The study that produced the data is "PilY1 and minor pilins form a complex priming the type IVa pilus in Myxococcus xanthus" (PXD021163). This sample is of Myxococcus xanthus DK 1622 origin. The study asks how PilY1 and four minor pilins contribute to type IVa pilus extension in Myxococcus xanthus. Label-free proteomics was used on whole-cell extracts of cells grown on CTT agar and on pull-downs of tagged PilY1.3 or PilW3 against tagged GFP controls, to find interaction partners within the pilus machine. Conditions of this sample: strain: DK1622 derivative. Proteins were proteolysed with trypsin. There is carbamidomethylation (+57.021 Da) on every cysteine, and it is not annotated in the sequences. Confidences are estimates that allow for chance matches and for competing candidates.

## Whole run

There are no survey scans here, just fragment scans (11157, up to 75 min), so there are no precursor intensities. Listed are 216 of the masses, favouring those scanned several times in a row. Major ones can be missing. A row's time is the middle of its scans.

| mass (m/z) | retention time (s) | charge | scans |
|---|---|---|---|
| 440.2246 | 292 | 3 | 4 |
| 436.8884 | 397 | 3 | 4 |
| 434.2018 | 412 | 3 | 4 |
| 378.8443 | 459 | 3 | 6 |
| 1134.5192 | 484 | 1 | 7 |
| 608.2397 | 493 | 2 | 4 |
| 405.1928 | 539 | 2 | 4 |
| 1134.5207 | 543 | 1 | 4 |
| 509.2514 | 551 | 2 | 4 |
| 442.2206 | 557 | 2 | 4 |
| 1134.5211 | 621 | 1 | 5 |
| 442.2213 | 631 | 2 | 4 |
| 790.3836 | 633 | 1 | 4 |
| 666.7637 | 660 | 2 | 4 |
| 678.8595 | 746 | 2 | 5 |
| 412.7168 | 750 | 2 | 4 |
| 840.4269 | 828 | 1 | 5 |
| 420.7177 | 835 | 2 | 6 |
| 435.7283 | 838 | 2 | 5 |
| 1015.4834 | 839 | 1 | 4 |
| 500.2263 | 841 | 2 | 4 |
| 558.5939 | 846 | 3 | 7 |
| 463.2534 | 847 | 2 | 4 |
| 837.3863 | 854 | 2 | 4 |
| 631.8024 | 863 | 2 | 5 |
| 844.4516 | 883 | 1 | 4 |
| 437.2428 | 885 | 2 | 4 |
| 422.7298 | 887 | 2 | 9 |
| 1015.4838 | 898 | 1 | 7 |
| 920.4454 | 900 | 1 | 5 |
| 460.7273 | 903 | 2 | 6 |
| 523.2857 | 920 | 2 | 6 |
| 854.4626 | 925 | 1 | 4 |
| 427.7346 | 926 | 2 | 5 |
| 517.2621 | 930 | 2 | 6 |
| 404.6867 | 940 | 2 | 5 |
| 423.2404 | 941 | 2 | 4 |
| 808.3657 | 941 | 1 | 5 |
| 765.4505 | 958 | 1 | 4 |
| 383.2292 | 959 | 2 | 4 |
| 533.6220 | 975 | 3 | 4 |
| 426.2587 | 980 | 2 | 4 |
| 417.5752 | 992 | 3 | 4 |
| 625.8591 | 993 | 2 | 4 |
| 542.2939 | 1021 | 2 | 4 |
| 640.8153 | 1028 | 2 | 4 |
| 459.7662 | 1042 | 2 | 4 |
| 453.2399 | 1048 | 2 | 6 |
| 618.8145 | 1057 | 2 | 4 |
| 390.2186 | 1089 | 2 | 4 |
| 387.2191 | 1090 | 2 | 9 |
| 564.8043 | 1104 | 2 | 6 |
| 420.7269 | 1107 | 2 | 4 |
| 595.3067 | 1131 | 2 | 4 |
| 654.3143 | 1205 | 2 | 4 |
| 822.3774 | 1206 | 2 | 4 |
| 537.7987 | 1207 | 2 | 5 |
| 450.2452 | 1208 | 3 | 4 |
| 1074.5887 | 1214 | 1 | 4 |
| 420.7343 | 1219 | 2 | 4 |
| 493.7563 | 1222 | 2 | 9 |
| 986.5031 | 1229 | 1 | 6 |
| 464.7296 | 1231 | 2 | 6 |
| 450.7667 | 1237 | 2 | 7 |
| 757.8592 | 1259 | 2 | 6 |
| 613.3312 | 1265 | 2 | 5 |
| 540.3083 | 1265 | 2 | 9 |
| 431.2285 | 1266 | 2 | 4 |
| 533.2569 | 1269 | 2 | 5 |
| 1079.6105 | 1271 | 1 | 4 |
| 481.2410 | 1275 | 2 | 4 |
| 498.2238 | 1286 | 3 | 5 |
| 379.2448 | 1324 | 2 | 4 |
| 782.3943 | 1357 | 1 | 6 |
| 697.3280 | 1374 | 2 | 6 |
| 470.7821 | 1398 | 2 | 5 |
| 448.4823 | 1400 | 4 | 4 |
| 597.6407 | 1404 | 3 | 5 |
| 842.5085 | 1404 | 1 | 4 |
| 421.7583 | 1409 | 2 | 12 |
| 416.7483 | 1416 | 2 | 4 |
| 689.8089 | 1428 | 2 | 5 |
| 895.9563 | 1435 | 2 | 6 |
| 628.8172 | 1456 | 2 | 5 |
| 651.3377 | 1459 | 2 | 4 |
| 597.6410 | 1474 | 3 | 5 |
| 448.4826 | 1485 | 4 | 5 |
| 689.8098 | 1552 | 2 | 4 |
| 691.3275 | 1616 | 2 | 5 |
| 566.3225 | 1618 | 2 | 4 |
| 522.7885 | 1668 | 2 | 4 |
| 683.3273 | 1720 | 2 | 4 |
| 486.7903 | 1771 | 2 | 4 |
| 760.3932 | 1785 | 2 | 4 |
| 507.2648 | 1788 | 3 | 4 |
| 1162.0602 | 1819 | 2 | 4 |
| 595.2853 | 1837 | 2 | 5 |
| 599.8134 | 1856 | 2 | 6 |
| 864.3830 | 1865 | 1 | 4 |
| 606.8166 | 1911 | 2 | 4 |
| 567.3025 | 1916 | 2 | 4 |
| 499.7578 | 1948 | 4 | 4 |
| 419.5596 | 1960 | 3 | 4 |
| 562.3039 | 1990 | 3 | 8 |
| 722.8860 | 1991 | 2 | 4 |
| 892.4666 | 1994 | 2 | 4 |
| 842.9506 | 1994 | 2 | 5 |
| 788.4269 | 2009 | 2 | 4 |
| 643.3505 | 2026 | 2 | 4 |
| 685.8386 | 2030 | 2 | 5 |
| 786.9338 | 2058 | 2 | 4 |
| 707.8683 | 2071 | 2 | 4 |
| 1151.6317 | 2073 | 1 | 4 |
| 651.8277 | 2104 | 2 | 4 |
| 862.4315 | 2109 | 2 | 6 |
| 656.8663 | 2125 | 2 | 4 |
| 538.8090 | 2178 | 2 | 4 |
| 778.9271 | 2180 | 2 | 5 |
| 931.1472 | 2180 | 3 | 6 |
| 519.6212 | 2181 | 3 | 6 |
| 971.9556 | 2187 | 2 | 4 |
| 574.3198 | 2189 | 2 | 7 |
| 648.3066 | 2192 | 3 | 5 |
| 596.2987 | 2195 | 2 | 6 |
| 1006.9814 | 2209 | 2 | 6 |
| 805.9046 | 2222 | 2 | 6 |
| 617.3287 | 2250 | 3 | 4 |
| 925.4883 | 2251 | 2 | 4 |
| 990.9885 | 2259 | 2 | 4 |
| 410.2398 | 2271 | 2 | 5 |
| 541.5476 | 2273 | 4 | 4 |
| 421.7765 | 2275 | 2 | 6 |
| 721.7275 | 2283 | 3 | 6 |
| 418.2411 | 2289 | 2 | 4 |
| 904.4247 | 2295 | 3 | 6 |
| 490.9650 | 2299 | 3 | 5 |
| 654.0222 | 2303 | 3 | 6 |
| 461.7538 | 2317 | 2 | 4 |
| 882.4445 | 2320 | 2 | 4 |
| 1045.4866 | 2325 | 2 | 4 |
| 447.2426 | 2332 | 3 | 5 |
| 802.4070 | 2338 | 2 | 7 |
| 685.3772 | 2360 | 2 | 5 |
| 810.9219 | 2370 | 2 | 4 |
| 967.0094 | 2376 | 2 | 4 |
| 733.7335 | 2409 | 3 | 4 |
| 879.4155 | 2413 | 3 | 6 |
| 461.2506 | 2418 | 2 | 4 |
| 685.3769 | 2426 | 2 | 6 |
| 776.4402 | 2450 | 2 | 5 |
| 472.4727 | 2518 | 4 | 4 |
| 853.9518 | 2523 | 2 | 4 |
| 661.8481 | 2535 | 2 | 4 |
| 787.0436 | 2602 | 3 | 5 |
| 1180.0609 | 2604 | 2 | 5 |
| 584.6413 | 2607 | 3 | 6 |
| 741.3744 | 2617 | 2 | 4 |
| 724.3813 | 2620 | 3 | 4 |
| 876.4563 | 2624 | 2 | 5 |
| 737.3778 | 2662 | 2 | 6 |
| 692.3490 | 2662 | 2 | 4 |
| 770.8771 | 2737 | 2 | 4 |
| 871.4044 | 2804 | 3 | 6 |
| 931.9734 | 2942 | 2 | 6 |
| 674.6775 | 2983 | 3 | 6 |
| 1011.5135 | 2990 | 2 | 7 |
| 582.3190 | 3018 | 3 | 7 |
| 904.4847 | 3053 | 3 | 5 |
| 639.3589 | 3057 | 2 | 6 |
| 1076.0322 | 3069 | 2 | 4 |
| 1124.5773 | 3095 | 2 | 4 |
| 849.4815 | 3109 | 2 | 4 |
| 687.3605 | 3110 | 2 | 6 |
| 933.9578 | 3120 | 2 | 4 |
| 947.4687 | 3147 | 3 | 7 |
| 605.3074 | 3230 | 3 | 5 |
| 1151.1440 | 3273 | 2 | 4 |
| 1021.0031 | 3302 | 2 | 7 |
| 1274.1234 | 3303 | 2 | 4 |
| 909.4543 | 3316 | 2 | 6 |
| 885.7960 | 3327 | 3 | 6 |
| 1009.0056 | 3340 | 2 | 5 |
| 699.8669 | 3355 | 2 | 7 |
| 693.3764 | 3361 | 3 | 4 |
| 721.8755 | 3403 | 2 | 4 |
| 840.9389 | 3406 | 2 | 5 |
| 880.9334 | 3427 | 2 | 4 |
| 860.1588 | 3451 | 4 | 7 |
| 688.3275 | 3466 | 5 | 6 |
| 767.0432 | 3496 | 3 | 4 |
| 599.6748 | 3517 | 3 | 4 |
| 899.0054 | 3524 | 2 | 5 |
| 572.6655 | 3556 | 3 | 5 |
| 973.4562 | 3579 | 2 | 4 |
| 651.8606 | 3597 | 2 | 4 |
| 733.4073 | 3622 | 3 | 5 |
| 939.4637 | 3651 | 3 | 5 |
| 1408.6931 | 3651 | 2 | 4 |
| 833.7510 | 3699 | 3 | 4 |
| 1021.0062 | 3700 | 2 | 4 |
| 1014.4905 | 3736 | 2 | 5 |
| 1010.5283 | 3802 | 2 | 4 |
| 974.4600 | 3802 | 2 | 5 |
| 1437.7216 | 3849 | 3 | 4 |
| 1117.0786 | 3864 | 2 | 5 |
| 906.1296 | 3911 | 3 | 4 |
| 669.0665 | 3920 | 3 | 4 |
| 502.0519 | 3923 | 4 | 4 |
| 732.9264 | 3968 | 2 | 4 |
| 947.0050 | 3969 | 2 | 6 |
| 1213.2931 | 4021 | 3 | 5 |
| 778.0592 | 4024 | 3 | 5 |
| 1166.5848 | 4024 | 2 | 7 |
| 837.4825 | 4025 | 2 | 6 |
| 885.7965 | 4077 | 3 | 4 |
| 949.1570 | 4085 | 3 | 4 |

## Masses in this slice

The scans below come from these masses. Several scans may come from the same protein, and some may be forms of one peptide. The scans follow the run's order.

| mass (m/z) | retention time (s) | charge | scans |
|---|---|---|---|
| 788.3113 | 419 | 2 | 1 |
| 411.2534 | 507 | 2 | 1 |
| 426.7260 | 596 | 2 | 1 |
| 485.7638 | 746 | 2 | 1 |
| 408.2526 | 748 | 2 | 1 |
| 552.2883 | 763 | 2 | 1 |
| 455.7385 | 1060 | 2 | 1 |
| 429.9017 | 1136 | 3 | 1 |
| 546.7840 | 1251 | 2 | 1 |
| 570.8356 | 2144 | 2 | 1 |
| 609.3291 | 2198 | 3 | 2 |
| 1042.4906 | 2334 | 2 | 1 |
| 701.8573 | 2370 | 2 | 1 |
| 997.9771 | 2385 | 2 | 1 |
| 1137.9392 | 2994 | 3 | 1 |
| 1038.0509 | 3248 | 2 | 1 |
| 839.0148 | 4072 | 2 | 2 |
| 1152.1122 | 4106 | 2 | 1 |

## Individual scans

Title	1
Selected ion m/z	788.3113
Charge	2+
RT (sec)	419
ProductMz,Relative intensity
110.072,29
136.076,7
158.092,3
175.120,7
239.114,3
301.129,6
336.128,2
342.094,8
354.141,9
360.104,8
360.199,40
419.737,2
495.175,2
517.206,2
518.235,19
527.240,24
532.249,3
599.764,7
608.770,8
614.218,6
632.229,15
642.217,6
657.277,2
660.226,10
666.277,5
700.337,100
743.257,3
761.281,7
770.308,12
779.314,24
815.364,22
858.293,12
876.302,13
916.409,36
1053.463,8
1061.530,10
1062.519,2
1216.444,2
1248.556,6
Interpretation: EDDYHTDPAGDAGGR, probability 90%
Protein: Superoxide dismutase [Cu-Zn] (sodC, Q1D024)
Identified fragments:
175.120  y1
360.199  y4
532.249  y6
700.337  y8
815.364  y9
916.409  y10
1053.463  y11
527.240  y11^2
608.770  y12^2
666.277  y13^2
360.104  b3
660.226  b5
761.281  b6
876.302  b7
1216.444  b11
158.092  y1-NH3
518.235  y11-H2O^2
599.764  y12-H2O^2
657.277  y13-H2O^2
342.094  b3-H2O
642.217  b5-H2O
743.257  b6-H2O
858.293  b7-H2O
632.229  a5
779.314  parent-H2O^2
239.114  int(HT)
301.129  int(YH)
336.128  int(HTD-H2O)
354.141  int(HTD)
517.206  int(DYHT)
110.072  H immonium
136.076  Y immonium

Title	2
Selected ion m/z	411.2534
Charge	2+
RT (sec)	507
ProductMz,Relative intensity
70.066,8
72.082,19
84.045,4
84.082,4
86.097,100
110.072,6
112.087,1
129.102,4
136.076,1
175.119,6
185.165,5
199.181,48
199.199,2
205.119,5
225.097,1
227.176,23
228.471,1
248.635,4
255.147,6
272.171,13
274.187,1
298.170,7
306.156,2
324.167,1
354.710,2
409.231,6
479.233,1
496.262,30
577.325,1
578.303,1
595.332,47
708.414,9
Interpretation: LLVSHPR, probability 99%
Protein: Lipoprotein (MXAN_3103, Q1D7R7)
Identified fragments:
175.119  y1
272.171  y2
409.231  y3
496.262  y4
248.635  y4^2
595.332  y5
298.170  y5^2
708.414  y6
354.710  y6^2
227.176  b2
255.147  y2-NH3
479.233  y4-NH3
577.325  y5-H2O
578.303  y5-NH3
199.181  a2
225.097  int(SH)
306.156  int(VSH-H2O)
324.167  int(VSH)
70.066  P immonium
72.082  V immonium
86.097  L/I immonium
110.072  H immonium
112.087  R-NH3 immonium

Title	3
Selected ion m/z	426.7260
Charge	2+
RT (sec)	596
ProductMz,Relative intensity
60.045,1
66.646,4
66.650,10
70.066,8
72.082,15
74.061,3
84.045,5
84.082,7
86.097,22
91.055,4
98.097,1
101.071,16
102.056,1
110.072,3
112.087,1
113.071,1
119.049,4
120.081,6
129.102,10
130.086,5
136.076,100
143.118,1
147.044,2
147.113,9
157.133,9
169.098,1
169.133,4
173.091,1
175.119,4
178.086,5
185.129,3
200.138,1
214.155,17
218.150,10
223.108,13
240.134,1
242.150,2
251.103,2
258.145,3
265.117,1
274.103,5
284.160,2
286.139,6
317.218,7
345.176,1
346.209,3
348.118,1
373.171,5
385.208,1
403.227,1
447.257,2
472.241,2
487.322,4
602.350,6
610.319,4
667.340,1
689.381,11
Interpretation: YSDAVVAK, probability 99%
Protein: Alpha-2-macroglobulin (MXAN_0585, Q1DES0)
Identified fragments:
147.113  y1
218.150  y2
317.218  y3
487.322  y5
602.350  y6
689.381  y7
251.103  b2
129.102  y1-H2O
130.086  y1-NH3
200.138  y2-H2O
348.118  b3-H2O
223.108  a2
274.103  int(SDA)
286.139  int(DAV)
373.171  int(SDAV)
385.208  int(DAVV)
60.045  S immonium
72.082  V immonium
84.082  K-NH3 immonium
136.076  Y immonium

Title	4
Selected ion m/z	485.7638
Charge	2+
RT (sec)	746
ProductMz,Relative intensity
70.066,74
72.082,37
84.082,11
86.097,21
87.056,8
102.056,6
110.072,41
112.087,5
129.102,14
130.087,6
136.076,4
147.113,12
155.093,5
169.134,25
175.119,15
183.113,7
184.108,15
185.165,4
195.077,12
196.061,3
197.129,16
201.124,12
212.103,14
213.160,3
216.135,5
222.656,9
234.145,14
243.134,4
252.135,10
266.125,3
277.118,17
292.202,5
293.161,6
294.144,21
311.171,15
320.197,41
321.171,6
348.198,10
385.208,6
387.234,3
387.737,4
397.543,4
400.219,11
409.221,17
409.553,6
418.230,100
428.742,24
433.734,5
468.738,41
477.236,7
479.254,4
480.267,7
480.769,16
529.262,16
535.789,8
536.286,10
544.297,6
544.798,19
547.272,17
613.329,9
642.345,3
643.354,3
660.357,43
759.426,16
Interpretation: NPVLEPSSK, probability 99%
Protein: PEGA domain-containing protein (MXAN_5738, Q1D0E8)
Identified fragments:
147.113  y1
234.145  y2
418.230  y4
547.272  y5
660.357  y6
759.426  y7
428.742  y8^2
212.103  b2
311.171  b3
129.102  y1-H2O
130.087  y1-NH3
216.135  y2-H2O
400.219  y4-H2O
529.262  y5-H2O
642.345  y6-H2O
195.077  b2-NH3
293.161  b3-H2O
294.144  b3-NH3
87.056  a1
184.108  a2
169.134  int(PV-CO)
185.165  int(VL-CO)
197.129  int(PV)
213.160  int(VL)
243.134  int(LE)
70.066  P immonium
72.082  V immonium
84.082  K-NH3 immonium
86.097  L/I immonium
102.056  E immonium

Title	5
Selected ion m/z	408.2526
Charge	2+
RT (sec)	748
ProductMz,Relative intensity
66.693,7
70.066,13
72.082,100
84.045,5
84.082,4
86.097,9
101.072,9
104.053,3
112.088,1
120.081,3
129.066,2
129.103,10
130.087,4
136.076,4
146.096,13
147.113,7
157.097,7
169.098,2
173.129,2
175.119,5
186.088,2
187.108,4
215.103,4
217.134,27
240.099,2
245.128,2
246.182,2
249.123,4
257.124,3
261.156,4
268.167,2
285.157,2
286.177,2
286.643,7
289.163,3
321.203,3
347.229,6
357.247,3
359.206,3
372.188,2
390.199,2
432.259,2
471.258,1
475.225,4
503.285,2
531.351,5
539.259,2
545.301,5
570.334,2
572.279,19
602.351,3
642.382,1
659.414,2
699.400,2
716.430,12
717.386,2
Interpretation: VGQAITVK, probability 99%
Protein: Alpha-2-macroglobulin (MXAN_2417, Q1D9N6)
Identified fragments:
147.113  y1
246.182  y2
347.229  y3
531.351  y5
659.414  y6
716.430  y7
157.097  b2
285.157  b3
130.087  y1-NH3
642.382  y6-NH3
321.203  y6-H2O^2
699.400  y7-NH3
129.103  a2
186.088  int(GQ)
257.124  int(GQA)
268.167  int(AIT-H2O)
286.177  int(AIT)
72.082  V immonium
84.045  Q-NH3 immonium
84.082  K-NH3 immonium
86.097  L/I immonium
101.072  Q immonium
Probable co-eluting peptide: VDVIEGGK, 2+, precursor 408.73. Ions: b2 215.103, y3 261.156, y4 390.199, y5 503.285, y6 602.351

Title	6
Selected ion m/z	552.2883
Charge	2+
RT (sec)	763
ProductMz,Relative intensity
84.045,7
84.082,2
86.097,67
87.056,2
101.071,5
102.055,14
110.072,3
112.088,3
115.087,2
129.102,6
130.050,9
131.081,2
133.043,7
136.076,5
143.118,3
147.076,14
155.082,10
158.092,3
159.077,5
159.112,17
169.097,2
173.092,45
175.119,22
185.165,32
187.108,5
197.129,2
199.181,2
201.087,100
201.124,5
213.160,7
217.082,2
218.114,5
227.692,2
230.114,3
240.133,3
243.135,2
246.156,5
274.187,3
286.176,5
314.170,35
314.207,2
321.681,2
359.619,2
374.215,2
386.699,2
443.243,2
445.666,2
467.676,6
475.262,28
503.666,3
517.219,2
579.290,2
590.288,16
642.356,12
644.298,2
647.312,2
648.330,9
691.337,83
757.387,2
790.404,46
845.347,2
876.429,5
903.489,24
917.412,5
Interpretation: AELVTDTQAR, probability 99%
Protein: Membrane protein (MXAN_5028, Q1D2E0)
Identified fragments:
175.119  y1
246.156  y2
374.215  y3
475.262  y4
590.288  y5
691.337  y6
790.404  y7
903.489  y8
201.087  b2
314.170  b3
158.092  y1-NH3
386.699  y7-H2O^2
443.243  y8-H2O^2
173.092  a2
286.176  a3
185.165  int(LV-CO)
201.124  int(VT)
213.160  int(LV)
217.082  int(TD)
230.114  int(TQ)
243.135  int(EL)
314.207  int(LVT)
84.045  E-H2O immonium
86.097  L/I immonium
101.071  Q immonium
102.055  E immonium
112.088  R-NH3 immonium

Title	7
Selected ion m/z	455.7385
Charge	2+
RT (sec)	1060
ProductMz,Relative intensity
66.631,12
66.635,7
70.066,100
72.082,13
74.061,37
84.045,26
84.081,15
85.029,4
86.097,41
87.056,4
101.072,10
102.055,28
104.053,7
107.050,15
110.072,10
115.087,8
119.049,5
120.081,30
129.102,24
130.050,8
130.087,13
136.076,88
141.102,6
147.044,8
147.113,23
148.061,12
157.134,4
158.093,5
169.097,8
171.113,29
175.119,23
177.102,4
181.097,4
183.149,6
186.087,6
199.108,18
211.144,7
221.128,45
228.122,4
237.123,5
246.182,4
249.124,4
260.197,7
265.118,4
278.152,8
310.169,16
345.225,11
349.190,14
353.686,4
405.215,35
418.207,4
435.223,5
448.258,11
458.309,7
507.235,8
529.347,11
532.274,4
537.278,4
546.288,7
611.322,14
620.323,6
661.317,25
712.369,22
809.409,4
Interpretation: TPTYVAMK, probability 99%
Protein: Glucose-6-phosphate 1-dehydrogenase (zwf, Q1DDQ9)
Identified fragments:
147.113  y1
278.152  y2
349.190  y3
448.258  y4
611.322  y5
712.369  y6
405.215  y7^2
199.108  b2
129.102  y1-H2O
130.087  y1-NH3
181.097  b2-H2O
74.061  a1
171.113  a2
237.123  int(TY-CO)
265.118  int(TY)
435.223  int(TYVA)
532.274  int(PTYVA)
70.066  P immonium
72.082  V immonium
84.081  K-NH3 immonium
104.053  M immonium
136.076  Y immonium

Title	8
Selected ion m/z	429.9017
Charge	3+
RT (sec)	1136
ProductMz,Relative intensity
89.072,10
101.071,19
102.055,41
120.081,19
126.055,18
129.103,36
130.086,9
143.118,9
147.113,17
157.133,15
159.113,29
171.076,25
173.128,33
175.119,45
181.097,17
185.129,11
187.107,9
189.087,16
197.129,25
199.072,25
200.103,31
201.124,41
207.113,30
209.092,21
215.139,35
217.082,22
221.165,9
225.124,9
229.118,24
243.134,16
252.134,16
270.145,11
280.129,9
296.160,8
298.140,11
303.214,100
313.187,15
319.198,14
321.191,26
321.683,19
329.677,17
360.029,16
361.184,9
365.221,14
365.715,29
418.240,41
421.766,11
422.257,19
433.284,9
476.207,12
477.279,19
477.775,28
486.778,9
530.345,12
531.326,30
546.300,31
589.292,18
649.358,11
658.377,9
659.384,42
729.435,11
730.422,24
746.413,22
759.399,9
Interpretation: LGVGNSLVGCRR, probability 30%
Protein: Site-specific DNA-methyltransferase (adenine-specific) (HNV28_24395, A0A7Y4MTA9), if the peptide is right
Identified fragments:
175.119  y1
143.118  a2

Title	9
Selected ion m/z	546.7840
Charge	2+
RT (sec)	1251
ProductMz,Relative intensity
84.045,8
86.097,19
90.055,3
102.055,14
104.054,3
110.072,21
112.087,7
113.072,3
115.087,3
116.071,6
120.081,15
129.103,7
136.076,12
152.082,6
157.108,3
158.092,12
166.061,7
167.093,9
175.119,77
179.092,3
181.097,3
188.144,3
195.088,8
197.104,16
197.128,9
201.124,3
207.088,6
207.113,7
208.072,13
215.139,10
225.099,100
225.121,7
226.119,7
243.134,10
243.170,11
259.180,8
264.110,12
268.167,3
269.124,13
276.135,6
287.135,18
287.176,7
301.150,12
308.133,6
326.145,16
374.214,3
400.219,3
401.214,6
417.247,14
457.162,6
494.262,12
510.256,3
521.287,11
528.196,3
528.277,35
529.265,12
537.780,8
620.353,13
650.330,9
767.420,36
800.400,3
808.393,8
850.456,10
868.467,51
Interpretation: SHTFVFQAR, probability 99%
Protein: Alpha-2-macroglobulin (MXAN_2417, Q1D9N6)
Identified fragments:
175.119  y1
374.214  y3
521.287  y4
620.353  y5
767.420  y6
868.467  y7
225.099  b2
326.145  b3
157.108  y1-H2O
158.092  y1-NH3
850.456  y7-H2O
494.262  y8-H2O^2
207.088  b2-H2O
308.133  b3-H2O
197.104  a2
537.780  parent-H2O^2
276.135  int(FQ)
84.045  Q-NH3 immonium
110.072  H immonium
112.087  R-NH3 immonium
120.081  F immonium

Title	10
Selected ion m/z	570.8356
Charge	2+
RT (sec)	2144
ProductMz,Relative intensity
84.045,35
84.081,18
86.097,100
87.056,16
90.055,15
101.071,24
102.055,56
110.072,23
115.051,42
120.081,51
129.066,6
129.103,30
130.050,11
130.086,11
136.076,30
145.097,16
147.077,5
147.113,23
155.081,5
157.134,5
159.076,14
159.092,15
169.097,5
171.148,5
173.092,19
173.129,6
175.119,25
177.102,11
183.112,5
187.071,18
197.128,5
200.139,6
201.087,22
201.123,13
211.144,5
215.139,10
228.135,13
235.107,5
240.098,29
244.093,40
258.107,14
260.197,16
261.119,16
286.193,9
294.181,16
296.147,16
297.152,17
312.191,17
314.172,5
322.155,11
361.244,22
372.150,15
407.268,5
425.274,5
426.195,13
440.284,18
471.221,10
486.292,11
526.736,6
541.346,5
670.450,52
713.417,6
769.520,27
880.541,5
Interpretation: GGEQVVPLTLK, probability 99%
Protein: Alpha-2-macroglobulin (MXAN_0585, Q1DES0)
Identified fragments:
147.113  y1
260.197  y2
361.244  y3
286.193  y5^2
670.450  y6
769.520  y7
115.051  b2
244.093  b3
372.150  b4
471.221  b5
129.103  y1-H2O
130.086  y1-NH3
880.541  y8-NH3
440.284  y8-H2O^2
87.056  a2
294.181  int(PLT-H2O)
312.191  int(PLT)
425.274  int(PLTL)
84.045  E-H2O immonium
84.081  K-NH3 immonium
86.097  L/I immonium
101.071  Q immonium
102.055  E immonium

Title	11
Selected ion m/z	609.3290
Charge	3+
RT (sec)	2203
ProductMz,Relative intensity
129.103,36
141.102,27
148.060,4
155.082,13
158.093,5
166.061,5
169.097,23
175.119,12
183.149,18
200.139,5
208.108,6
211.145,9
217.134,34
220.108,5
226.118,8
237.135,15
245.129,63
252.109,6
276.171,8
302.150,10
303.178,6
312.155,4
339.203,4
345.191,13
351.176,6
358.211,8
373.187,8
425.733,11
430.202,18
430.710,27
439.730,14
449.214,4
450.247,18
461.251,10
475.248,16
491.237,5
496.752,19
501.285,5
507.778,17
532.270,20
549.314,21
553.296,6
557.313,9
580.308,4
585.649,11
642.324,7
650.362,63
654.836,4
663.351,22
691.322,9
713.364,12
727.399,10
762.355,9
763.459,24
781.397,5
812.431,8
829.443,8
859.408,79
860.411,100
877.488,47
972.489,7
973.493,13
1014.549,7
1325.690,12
Interpretation: APGFKPDVHNITVFAGR, probability 99%
Protein: PEGA domain-containing protein (MXAN_5738, Q1D0E8)
Identified fragments:
175.119  y1
303.178  y3
450.247  y4
549.314  y5
650.362  y6
877.488  y8
1014.549  y9
507.778  y9^2
557.313  y10^2
1325.690  y12
663.351  y12^2
727.399  y13^2
829.443  y15^2
553.296  y15^3
585.649  y16^3
169.097  b2
226.118  b3
373.187  b4
501.285  b5
713.364  b7
812.431  b8
475.248  b9^2
532.270  b10^2
158.093  y1-NH3
654.836  y12-NH3^2
208.108  b3-H2O
141.102  a2
345.191  a4
155.082  int(PG)
237.135  int(VH)
252.109  int(HN)
276.171  int(FK)
302.150  int(PGF)
312.155  int(PDV)
351.176  int(VHN)
449.214  int(PDVH)
642.324  int(PGFKPD)
Probable co-eluting peptide: FPIPAAEMNAR, 2+, precursor 608.81. Ions: b2 245.129, b3 358.211, y4 491.237, y6 691.322, y7 762.355, y8 859.408, y9 972.489

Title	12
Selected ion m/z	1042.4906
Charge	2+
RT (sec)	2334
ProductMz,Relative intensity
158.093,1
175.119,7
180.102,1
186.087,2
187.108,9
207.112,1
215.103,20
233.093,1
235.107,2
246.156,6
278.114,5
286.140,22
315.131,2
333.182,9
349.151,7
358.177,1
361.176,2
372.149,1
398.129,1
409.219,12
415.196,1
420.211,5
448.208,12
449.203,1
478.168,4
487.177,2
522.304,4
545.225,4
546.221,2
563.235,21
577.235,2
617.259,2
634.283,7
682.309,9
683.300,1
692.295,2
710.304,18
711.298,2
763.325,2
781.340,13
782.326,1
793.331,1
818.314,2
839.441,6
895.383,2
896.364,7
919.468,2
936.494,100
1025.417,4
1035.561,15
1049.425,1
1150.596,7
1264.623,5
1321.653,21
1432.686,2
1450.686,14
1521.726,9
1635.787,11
Interpretation: DVAYNAEGNDVPGPYIYAR, probability 99%
Protein: Lipoprotein (MXAN_3103, Q1D7R7)
Identified fragments:
175.119  y1
246.156  y2
409.219  y3
522.304  y4
839.441  y7
936.494  y8
1035.561  y9
1150.596  y10
1264.623  y11
1321.653  y12
1450.686  y13
1521.726  y14
1635.787  y15
215.103  b2
286.140  b3
449.203  b4
634.283  b6
763.325  b7
1049.425  b10
158.093  y1-NH3
919.468  y8-NH3
1432.686  y13-H2O
546.221  b5-NH3
617.259  b6-NH3
187.108  a2
186.087  int(NA)
207.112  int(AY-CO)
235.107  int(AY)
278.114  int(YN)
315.131  int(NAE)
349.151  int(AYN)
372.149  int(NAEG)
415.196  int(PGPY)

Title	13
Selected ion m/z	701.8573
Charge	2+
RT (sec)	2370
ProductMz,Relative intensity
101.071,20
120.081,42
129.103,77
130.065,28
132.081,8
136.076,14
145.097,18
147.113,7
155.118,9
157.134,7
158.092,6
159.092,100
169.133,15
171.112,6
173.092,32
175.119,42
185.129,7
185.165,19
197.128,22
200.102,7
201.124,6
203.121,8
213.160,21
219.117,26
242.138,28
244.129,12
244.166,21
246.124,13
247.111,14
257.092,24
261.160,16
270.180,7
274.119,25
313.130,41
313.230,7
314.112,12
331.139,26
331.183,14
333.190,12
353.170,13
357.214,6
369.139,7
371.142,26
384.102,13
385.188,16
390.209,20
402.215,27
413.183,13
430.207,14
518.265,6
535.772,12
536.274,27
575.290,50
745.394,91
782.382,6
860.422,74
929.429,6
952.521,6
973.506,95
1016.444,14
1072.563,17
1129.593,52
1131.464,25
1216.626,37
Interpretation: WSGVLDGLGQGSAR, probability 99%
Protein: TonB-dependent receptor (MXAN_6579, Q1CY23)
Identified fragments:
175.119  y1
333.190  y3
390.209  y4
518.265  y5
575.290  y6
745.394  y8
860.422  y9
973.506  y10
1072.563  y11
1129.593  y12
1216.626  y13
274.119  b2
331.139  b3
430.207  b4
158.092  y1-NH3
313.130  b3-H2O
246.124  a2
402.215  a4
171.112  int(GL)
185.165  int(VL-CO)
213.160  int(VL)
244.129  int(SGV)
270.180  int(GVL)
357.214  int(SGVL)
101.071  Q immonium
159.092  W immonium

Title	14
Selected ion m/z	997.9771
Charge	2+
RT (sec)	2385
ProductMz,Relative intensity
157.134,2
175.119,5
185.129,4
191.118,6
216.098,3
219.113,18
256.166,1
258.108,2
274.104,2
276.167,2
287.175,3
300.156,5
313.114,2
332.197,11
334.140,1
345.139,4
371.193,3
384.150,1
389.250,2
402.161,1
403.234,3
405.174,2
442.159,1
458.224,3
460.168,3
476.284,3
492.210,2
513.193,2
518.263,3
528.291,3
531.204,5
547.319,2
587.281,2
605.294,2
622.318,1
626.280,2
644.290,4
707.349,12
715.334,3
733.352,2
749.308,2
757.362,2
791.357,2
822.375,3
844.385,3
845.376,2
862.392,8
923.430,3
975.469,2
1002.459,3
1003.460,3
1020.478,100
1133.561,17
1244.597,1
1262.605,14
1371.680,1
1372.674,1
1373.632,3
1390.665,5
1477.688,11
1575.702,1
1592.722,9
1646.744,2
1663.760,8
Interpretation: FAIADSQEIPTDCASLTR, probability 99%
Protein: Lipoprotein (MXAN_3103, Q1D7R7)
Identified fragments:
175.119  y1
276.167  y2
389.250  y3
476.284  y4
547.319  y5
707.349  y6
822.375  y7
923.430  y8
1020.478  y9
1133.561  y10
1262.605  y11
1390.665  y12
1477.688  y13
1592.722  y14
1663.760  y15
219.113  b2
332.197  b3
403.234  b4
518.263  b5
605.294  b6
733.352  b7
862.392  b8
975.469  b9
1002.459  y9-H2O
1003.460  y9-NH3
1244.597  y11-H2O
1373.632  y12-NH3
1575.702  y14-NH3
1646.744  y15-NH3
587.281  b6-H2O
715.334  b7-H2O
844.385  b8-H2O
845.376  b8-NH3
191.118  a2
157.134  int(AI-CO)
185.129  int(AI)
216.098  int(SQ)
256.166  int(AIA)
258.108  int(QE)
274.104  int(ADS)
300.156  int(IAD)
345.139  int(SQE)
371.193  int(QEI)
402.161  int(ADSQ)
458.224  int(SQEI)
460.168  int(DSQE)

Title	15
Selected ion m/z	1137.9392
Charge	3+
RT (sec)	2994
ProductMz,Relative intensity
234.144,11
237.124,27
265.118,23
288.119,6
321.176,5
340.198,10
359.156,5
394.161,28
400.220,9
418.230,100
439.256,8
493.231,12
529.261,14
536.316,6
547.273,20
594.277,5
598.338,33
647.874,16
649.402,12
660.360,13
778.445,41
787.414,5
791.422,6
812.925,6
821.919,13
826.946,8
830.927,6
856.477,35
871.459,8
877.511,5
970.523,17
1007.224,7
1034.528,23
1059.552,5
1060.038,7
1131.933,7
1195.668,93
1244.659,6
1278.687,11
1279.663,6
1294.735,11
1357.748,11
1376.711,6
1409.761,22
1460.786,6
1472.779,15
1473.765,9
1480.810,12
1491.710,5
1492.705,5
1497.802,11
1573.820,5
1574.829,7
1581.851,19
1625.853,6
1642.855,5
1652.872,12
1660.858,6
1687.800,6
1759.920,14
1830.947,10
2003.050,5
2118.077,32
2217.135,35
Relative to scan 4, this peptide measures about 2441.28 Da heavier. Shared peaks include scan 4's y2, y4, y5 and y6.
Interpretation: TYEVTGNLRPLLDTSVATADVPKNPVLEPSSK, probability 99%
Protein: PEGA domain-containing protein (MXAN_5738, Q1D0E8)
Identified fragments:
234.144  y2
321.176  y3
418.230  y4
547.273  y5
660.360  y6
856.477  y8
970.523  y9
1195.668  y11
598.338  y11^2
1294.735  y12
647.874  y12^2
1409.761  y13
1480.810  y14
1581.851  y15
791.422  y15^2
1652.872  y16
826.946  y16^2
265.118  b2
394.161  b3
493.231  b4
594.277  b5
1034.528  b9
1244.659  b11
1357.748  b12
1472.779  b13
1573.820  b14
787.414  b14^2
1660.858  b15
830.927  b15^2
1759.920  b16
1830.947  b17
2003.050  b19
2118.077  b20
1059.552  b20^2
2217.135  b21
1376.711  b26^2
1497.802  b28^2
400.220  y4-H2O
529.261  y5-H2O
1642.855  b15-H2O
821.919  b15-H2O^2
871.459  b16-H2O^2
237.124  a2
1131.933  parent-H2O^3
288.119  int(TAD)
340.198  int(PKN)
359.156  int(ATAD)
439.256  int(PLLD)
536.316  int(PKNPV)
649.402  int(PKNPVL)
1574.829  b14 iso1

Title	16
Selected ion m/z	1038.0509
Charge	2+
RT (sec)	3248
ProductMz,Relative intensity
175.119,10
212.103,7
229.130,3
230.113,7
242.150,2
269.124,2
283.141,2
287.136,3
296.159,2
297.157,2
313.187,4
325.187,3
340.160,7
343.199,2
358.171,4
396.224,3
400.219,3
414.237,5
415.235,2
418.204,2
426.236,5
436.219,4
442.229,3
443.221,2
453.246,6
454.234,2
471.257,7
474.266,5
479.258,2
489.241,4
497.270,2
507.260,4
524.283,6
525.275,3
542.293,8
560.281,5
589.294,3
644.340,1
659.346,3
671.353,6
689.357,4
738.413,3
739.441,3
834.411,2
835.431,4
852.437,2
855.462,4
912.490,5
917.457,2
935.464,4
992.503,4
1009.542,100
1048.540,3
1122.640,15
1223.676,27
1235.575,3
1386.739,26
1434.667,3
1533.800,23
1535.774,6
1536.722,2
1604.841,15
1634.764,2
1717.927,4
Interpretation: AGTQLAFYTLPGPVVAAQDR, probability 99%
Protein: Lipoprotein (MXAN_3103, Q1D7R7)
Identified fragments:
175.119  y1
418.204  y3
489.241  y4
560.281  y5
659.346  y6
855.462  y8
912.490  y9
1009.542  y10
1223.676  y12
1386.739  y13
1533.800  y14
1604.841  y15
1717.927  y16
230.113  b3
358.171  b4
471.257  b5
542.293  b6
689.357  b7
992.503  y10-NH3
212.103  b3-H2O
340.160  b4-H2O
453.246  b5-H2O
454.234  b5-NH3
524.283  b6-H2O
671.353  b7-H2O
834.411  b8-H2O
935.464  b9-H2O
1048.540  b10-H2O
242.150  int(QL)
269.124  int(GTQ-H2O)
287.136  int(GTQ)
313.187  int(QLA)
325.187  int(TQL-H2O)
343.199  int(TQL)
400.219  int(GTQL)
414.237  int(TQLA)

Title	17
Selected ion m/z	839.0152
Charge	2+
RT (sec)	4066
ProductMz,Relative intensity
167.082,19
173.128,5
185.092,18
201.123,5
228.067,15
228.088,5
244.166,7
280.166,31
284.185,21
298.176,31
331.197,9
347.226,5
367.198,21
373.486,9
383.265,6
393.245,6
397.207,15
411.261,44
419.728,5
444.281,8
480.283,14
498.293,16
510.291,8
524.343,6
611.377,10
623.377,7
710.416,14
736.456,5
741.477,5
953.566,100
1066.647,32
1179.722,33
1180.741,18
Interpretation: ISPSILIPDALIISPK, probability 99%
Protein: Uncharacterized protein (MXAN_6092, Q1CZE6)
Identified fragments:
244.166  y2
331.197  y3
444.281  y4
953.566  y9
1066.647  y10
1179.722  y11
201.123  b2
298.176  b3
498.293  b5
611.377  b6
280.166  b3-H2O
367.198  b4-H2O
480.283  b5-H2O
173.128  a2
167.082  int(SP-H2O)
185.092  int(SP)
397.207  int(IPDA)
411.261  int(PSIL)
510.291  int(PDALI)
524.343  int(PSILI)
623.377  int(PDALII)

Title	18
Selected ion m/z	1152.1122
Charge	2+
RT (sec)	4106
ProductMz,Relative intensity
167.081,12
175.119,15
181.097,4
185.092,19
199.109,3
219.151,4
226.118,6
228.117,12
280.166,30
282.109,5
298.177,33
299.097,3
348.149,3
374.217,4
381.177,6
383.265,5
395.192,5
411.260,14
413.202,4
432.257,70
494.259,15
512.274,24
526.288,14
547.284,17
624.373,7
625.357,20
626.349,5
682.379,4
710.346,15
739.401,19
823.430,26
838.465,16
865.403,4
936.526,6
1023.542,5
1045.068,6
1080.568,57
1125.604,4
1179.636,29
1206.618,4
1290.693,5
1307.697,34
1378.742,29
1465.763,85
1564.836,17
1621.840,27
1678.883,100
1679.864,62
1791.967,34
Interpretation: VDPSLLGGVSAQVGSILYDGSIR, probability 99%
Protein: ATP synthase subunit delta (atpH, Q1CWT4)
Identified fragments:
175.119  y1
432.257  y4
547.284  y5
710.346  y6
823.430  y7
936.526  y8
1023.542  y9
1080.568  y10
1179.636  y11
1307.697  y12
1378.742  y13
1465.763  y14
1564.836  y15
1621.840  y16
1678.883  y17
1791.967  y18
1045.068  y21^2
512.274  b5
625.357  b6
682.379  b7
739.401  b8
838.465  b9
381.177  b4-H2O
494.259  b5-H2O
167.081  int(PS-H2O)
185.092  int(PS)
280.166  int(PSL-H2O)
298.177  int(PSL)
411.260  int(PSLL)
413.202  int(DPSL)

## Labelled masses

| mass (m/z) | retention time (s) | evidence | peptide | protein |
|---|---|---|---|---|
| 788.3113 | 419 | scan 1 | EDDYHTDPAGDAGGR | sodC |
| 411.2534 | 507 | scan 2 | LLVSHPR | Lipoprotein (Q1D7R7) |
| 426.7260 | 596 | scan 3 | YSDAVVAK | Alpha-2-macroglobulin (Q1DES0) |
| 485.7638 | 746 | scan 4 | NPVLEPSSK | PEGA domain-containing protein (Q1D0E8) |
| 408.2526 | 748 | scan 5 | VGQAITVK | Alpha-2-macroglobulin (Q1D9N6) |
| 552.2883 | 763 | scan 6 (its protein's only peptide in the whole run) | AELVTDTQAR | Membrane protein (Q1D2E0) (rests on one peptide) |
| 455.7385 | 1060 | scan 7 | TPTYVAMK | zwf |
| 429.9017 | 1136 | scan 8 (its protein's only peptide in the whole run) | LGVGNSLVGCRR (only a guess) | Site-specific DNA-methyltransferase (adenine-specific) (A0A7Y4MTA9), if the peptide is right (rests on one peptide) |
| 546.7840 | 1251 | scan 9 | SHTFVFQAR | Alpha-2-macroglobulin (Q1D9N6) |
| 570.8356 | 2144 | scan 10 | GGEQVVPLTLK | Alpha-2-macroglobulin (Q1DES0) |
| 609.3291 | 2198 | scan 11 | APGFKPDVHNITVFAGR | PEGA domain-containing protein (Q1D0E8) |
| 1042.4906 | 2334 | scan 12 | DVAYNAEGNDVPGPYIYAR | Lipoprotein (Q1D7R7) |
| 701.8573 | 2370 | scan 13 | WSGVLDGLGQGSAR | TonB-dependent receptor (Q1CY23) |
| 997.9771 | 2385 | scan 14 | FAIADSQEIPTDCASLTR | Lipoprotein (Q1D7R7) |
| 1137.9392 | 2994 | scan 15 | TYEVTGNLRPLLDTSVATADVPKNPVLEPSSK | PEGA domain-containing protein (Q1D0E8) |
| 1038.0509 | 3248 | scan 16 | AGTQLAFYTLPGPVVAAQDR | Lipoprotein (Q1D7R7) |
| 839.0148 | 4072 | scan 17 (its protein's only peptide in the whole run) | ISPSILIPDALIISPK | Uncharacterized protein (Q1CZE6) (rests on one peptide) |
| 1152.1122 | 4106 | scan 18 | VDPSLLGGVSAQVGSILYDGSIR | atpH |

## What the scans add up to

- Scans 2, 12, 14 and 16: 4 peptides of Lipoprotein (MXAN_3103, Q1D7R7). These scans cover residues 96-114, 274-280, 515-532 and 638-657 of its 694 residues.
- Scans 3 and 10: 2 peptides of Alpha-2-macroglobulin (MXAN_0585, Q1DES0). These scans cover residues 561-568 and 993-1003 of its 1572 residues.
- Scans 4, 11 and 15: 3 peptides of PEGA domain-containing protein (MXAN_5738, Q1D0E8). These scans cover residues 197-245 of its 345 residues.
- Scans 5 and 9: 2 peptides of Alpha-2-macroglobulin (MXAN_2417, Q1D9N6). These scans cover residues 1014-1021 and 1331-1339 of its 1913 residues.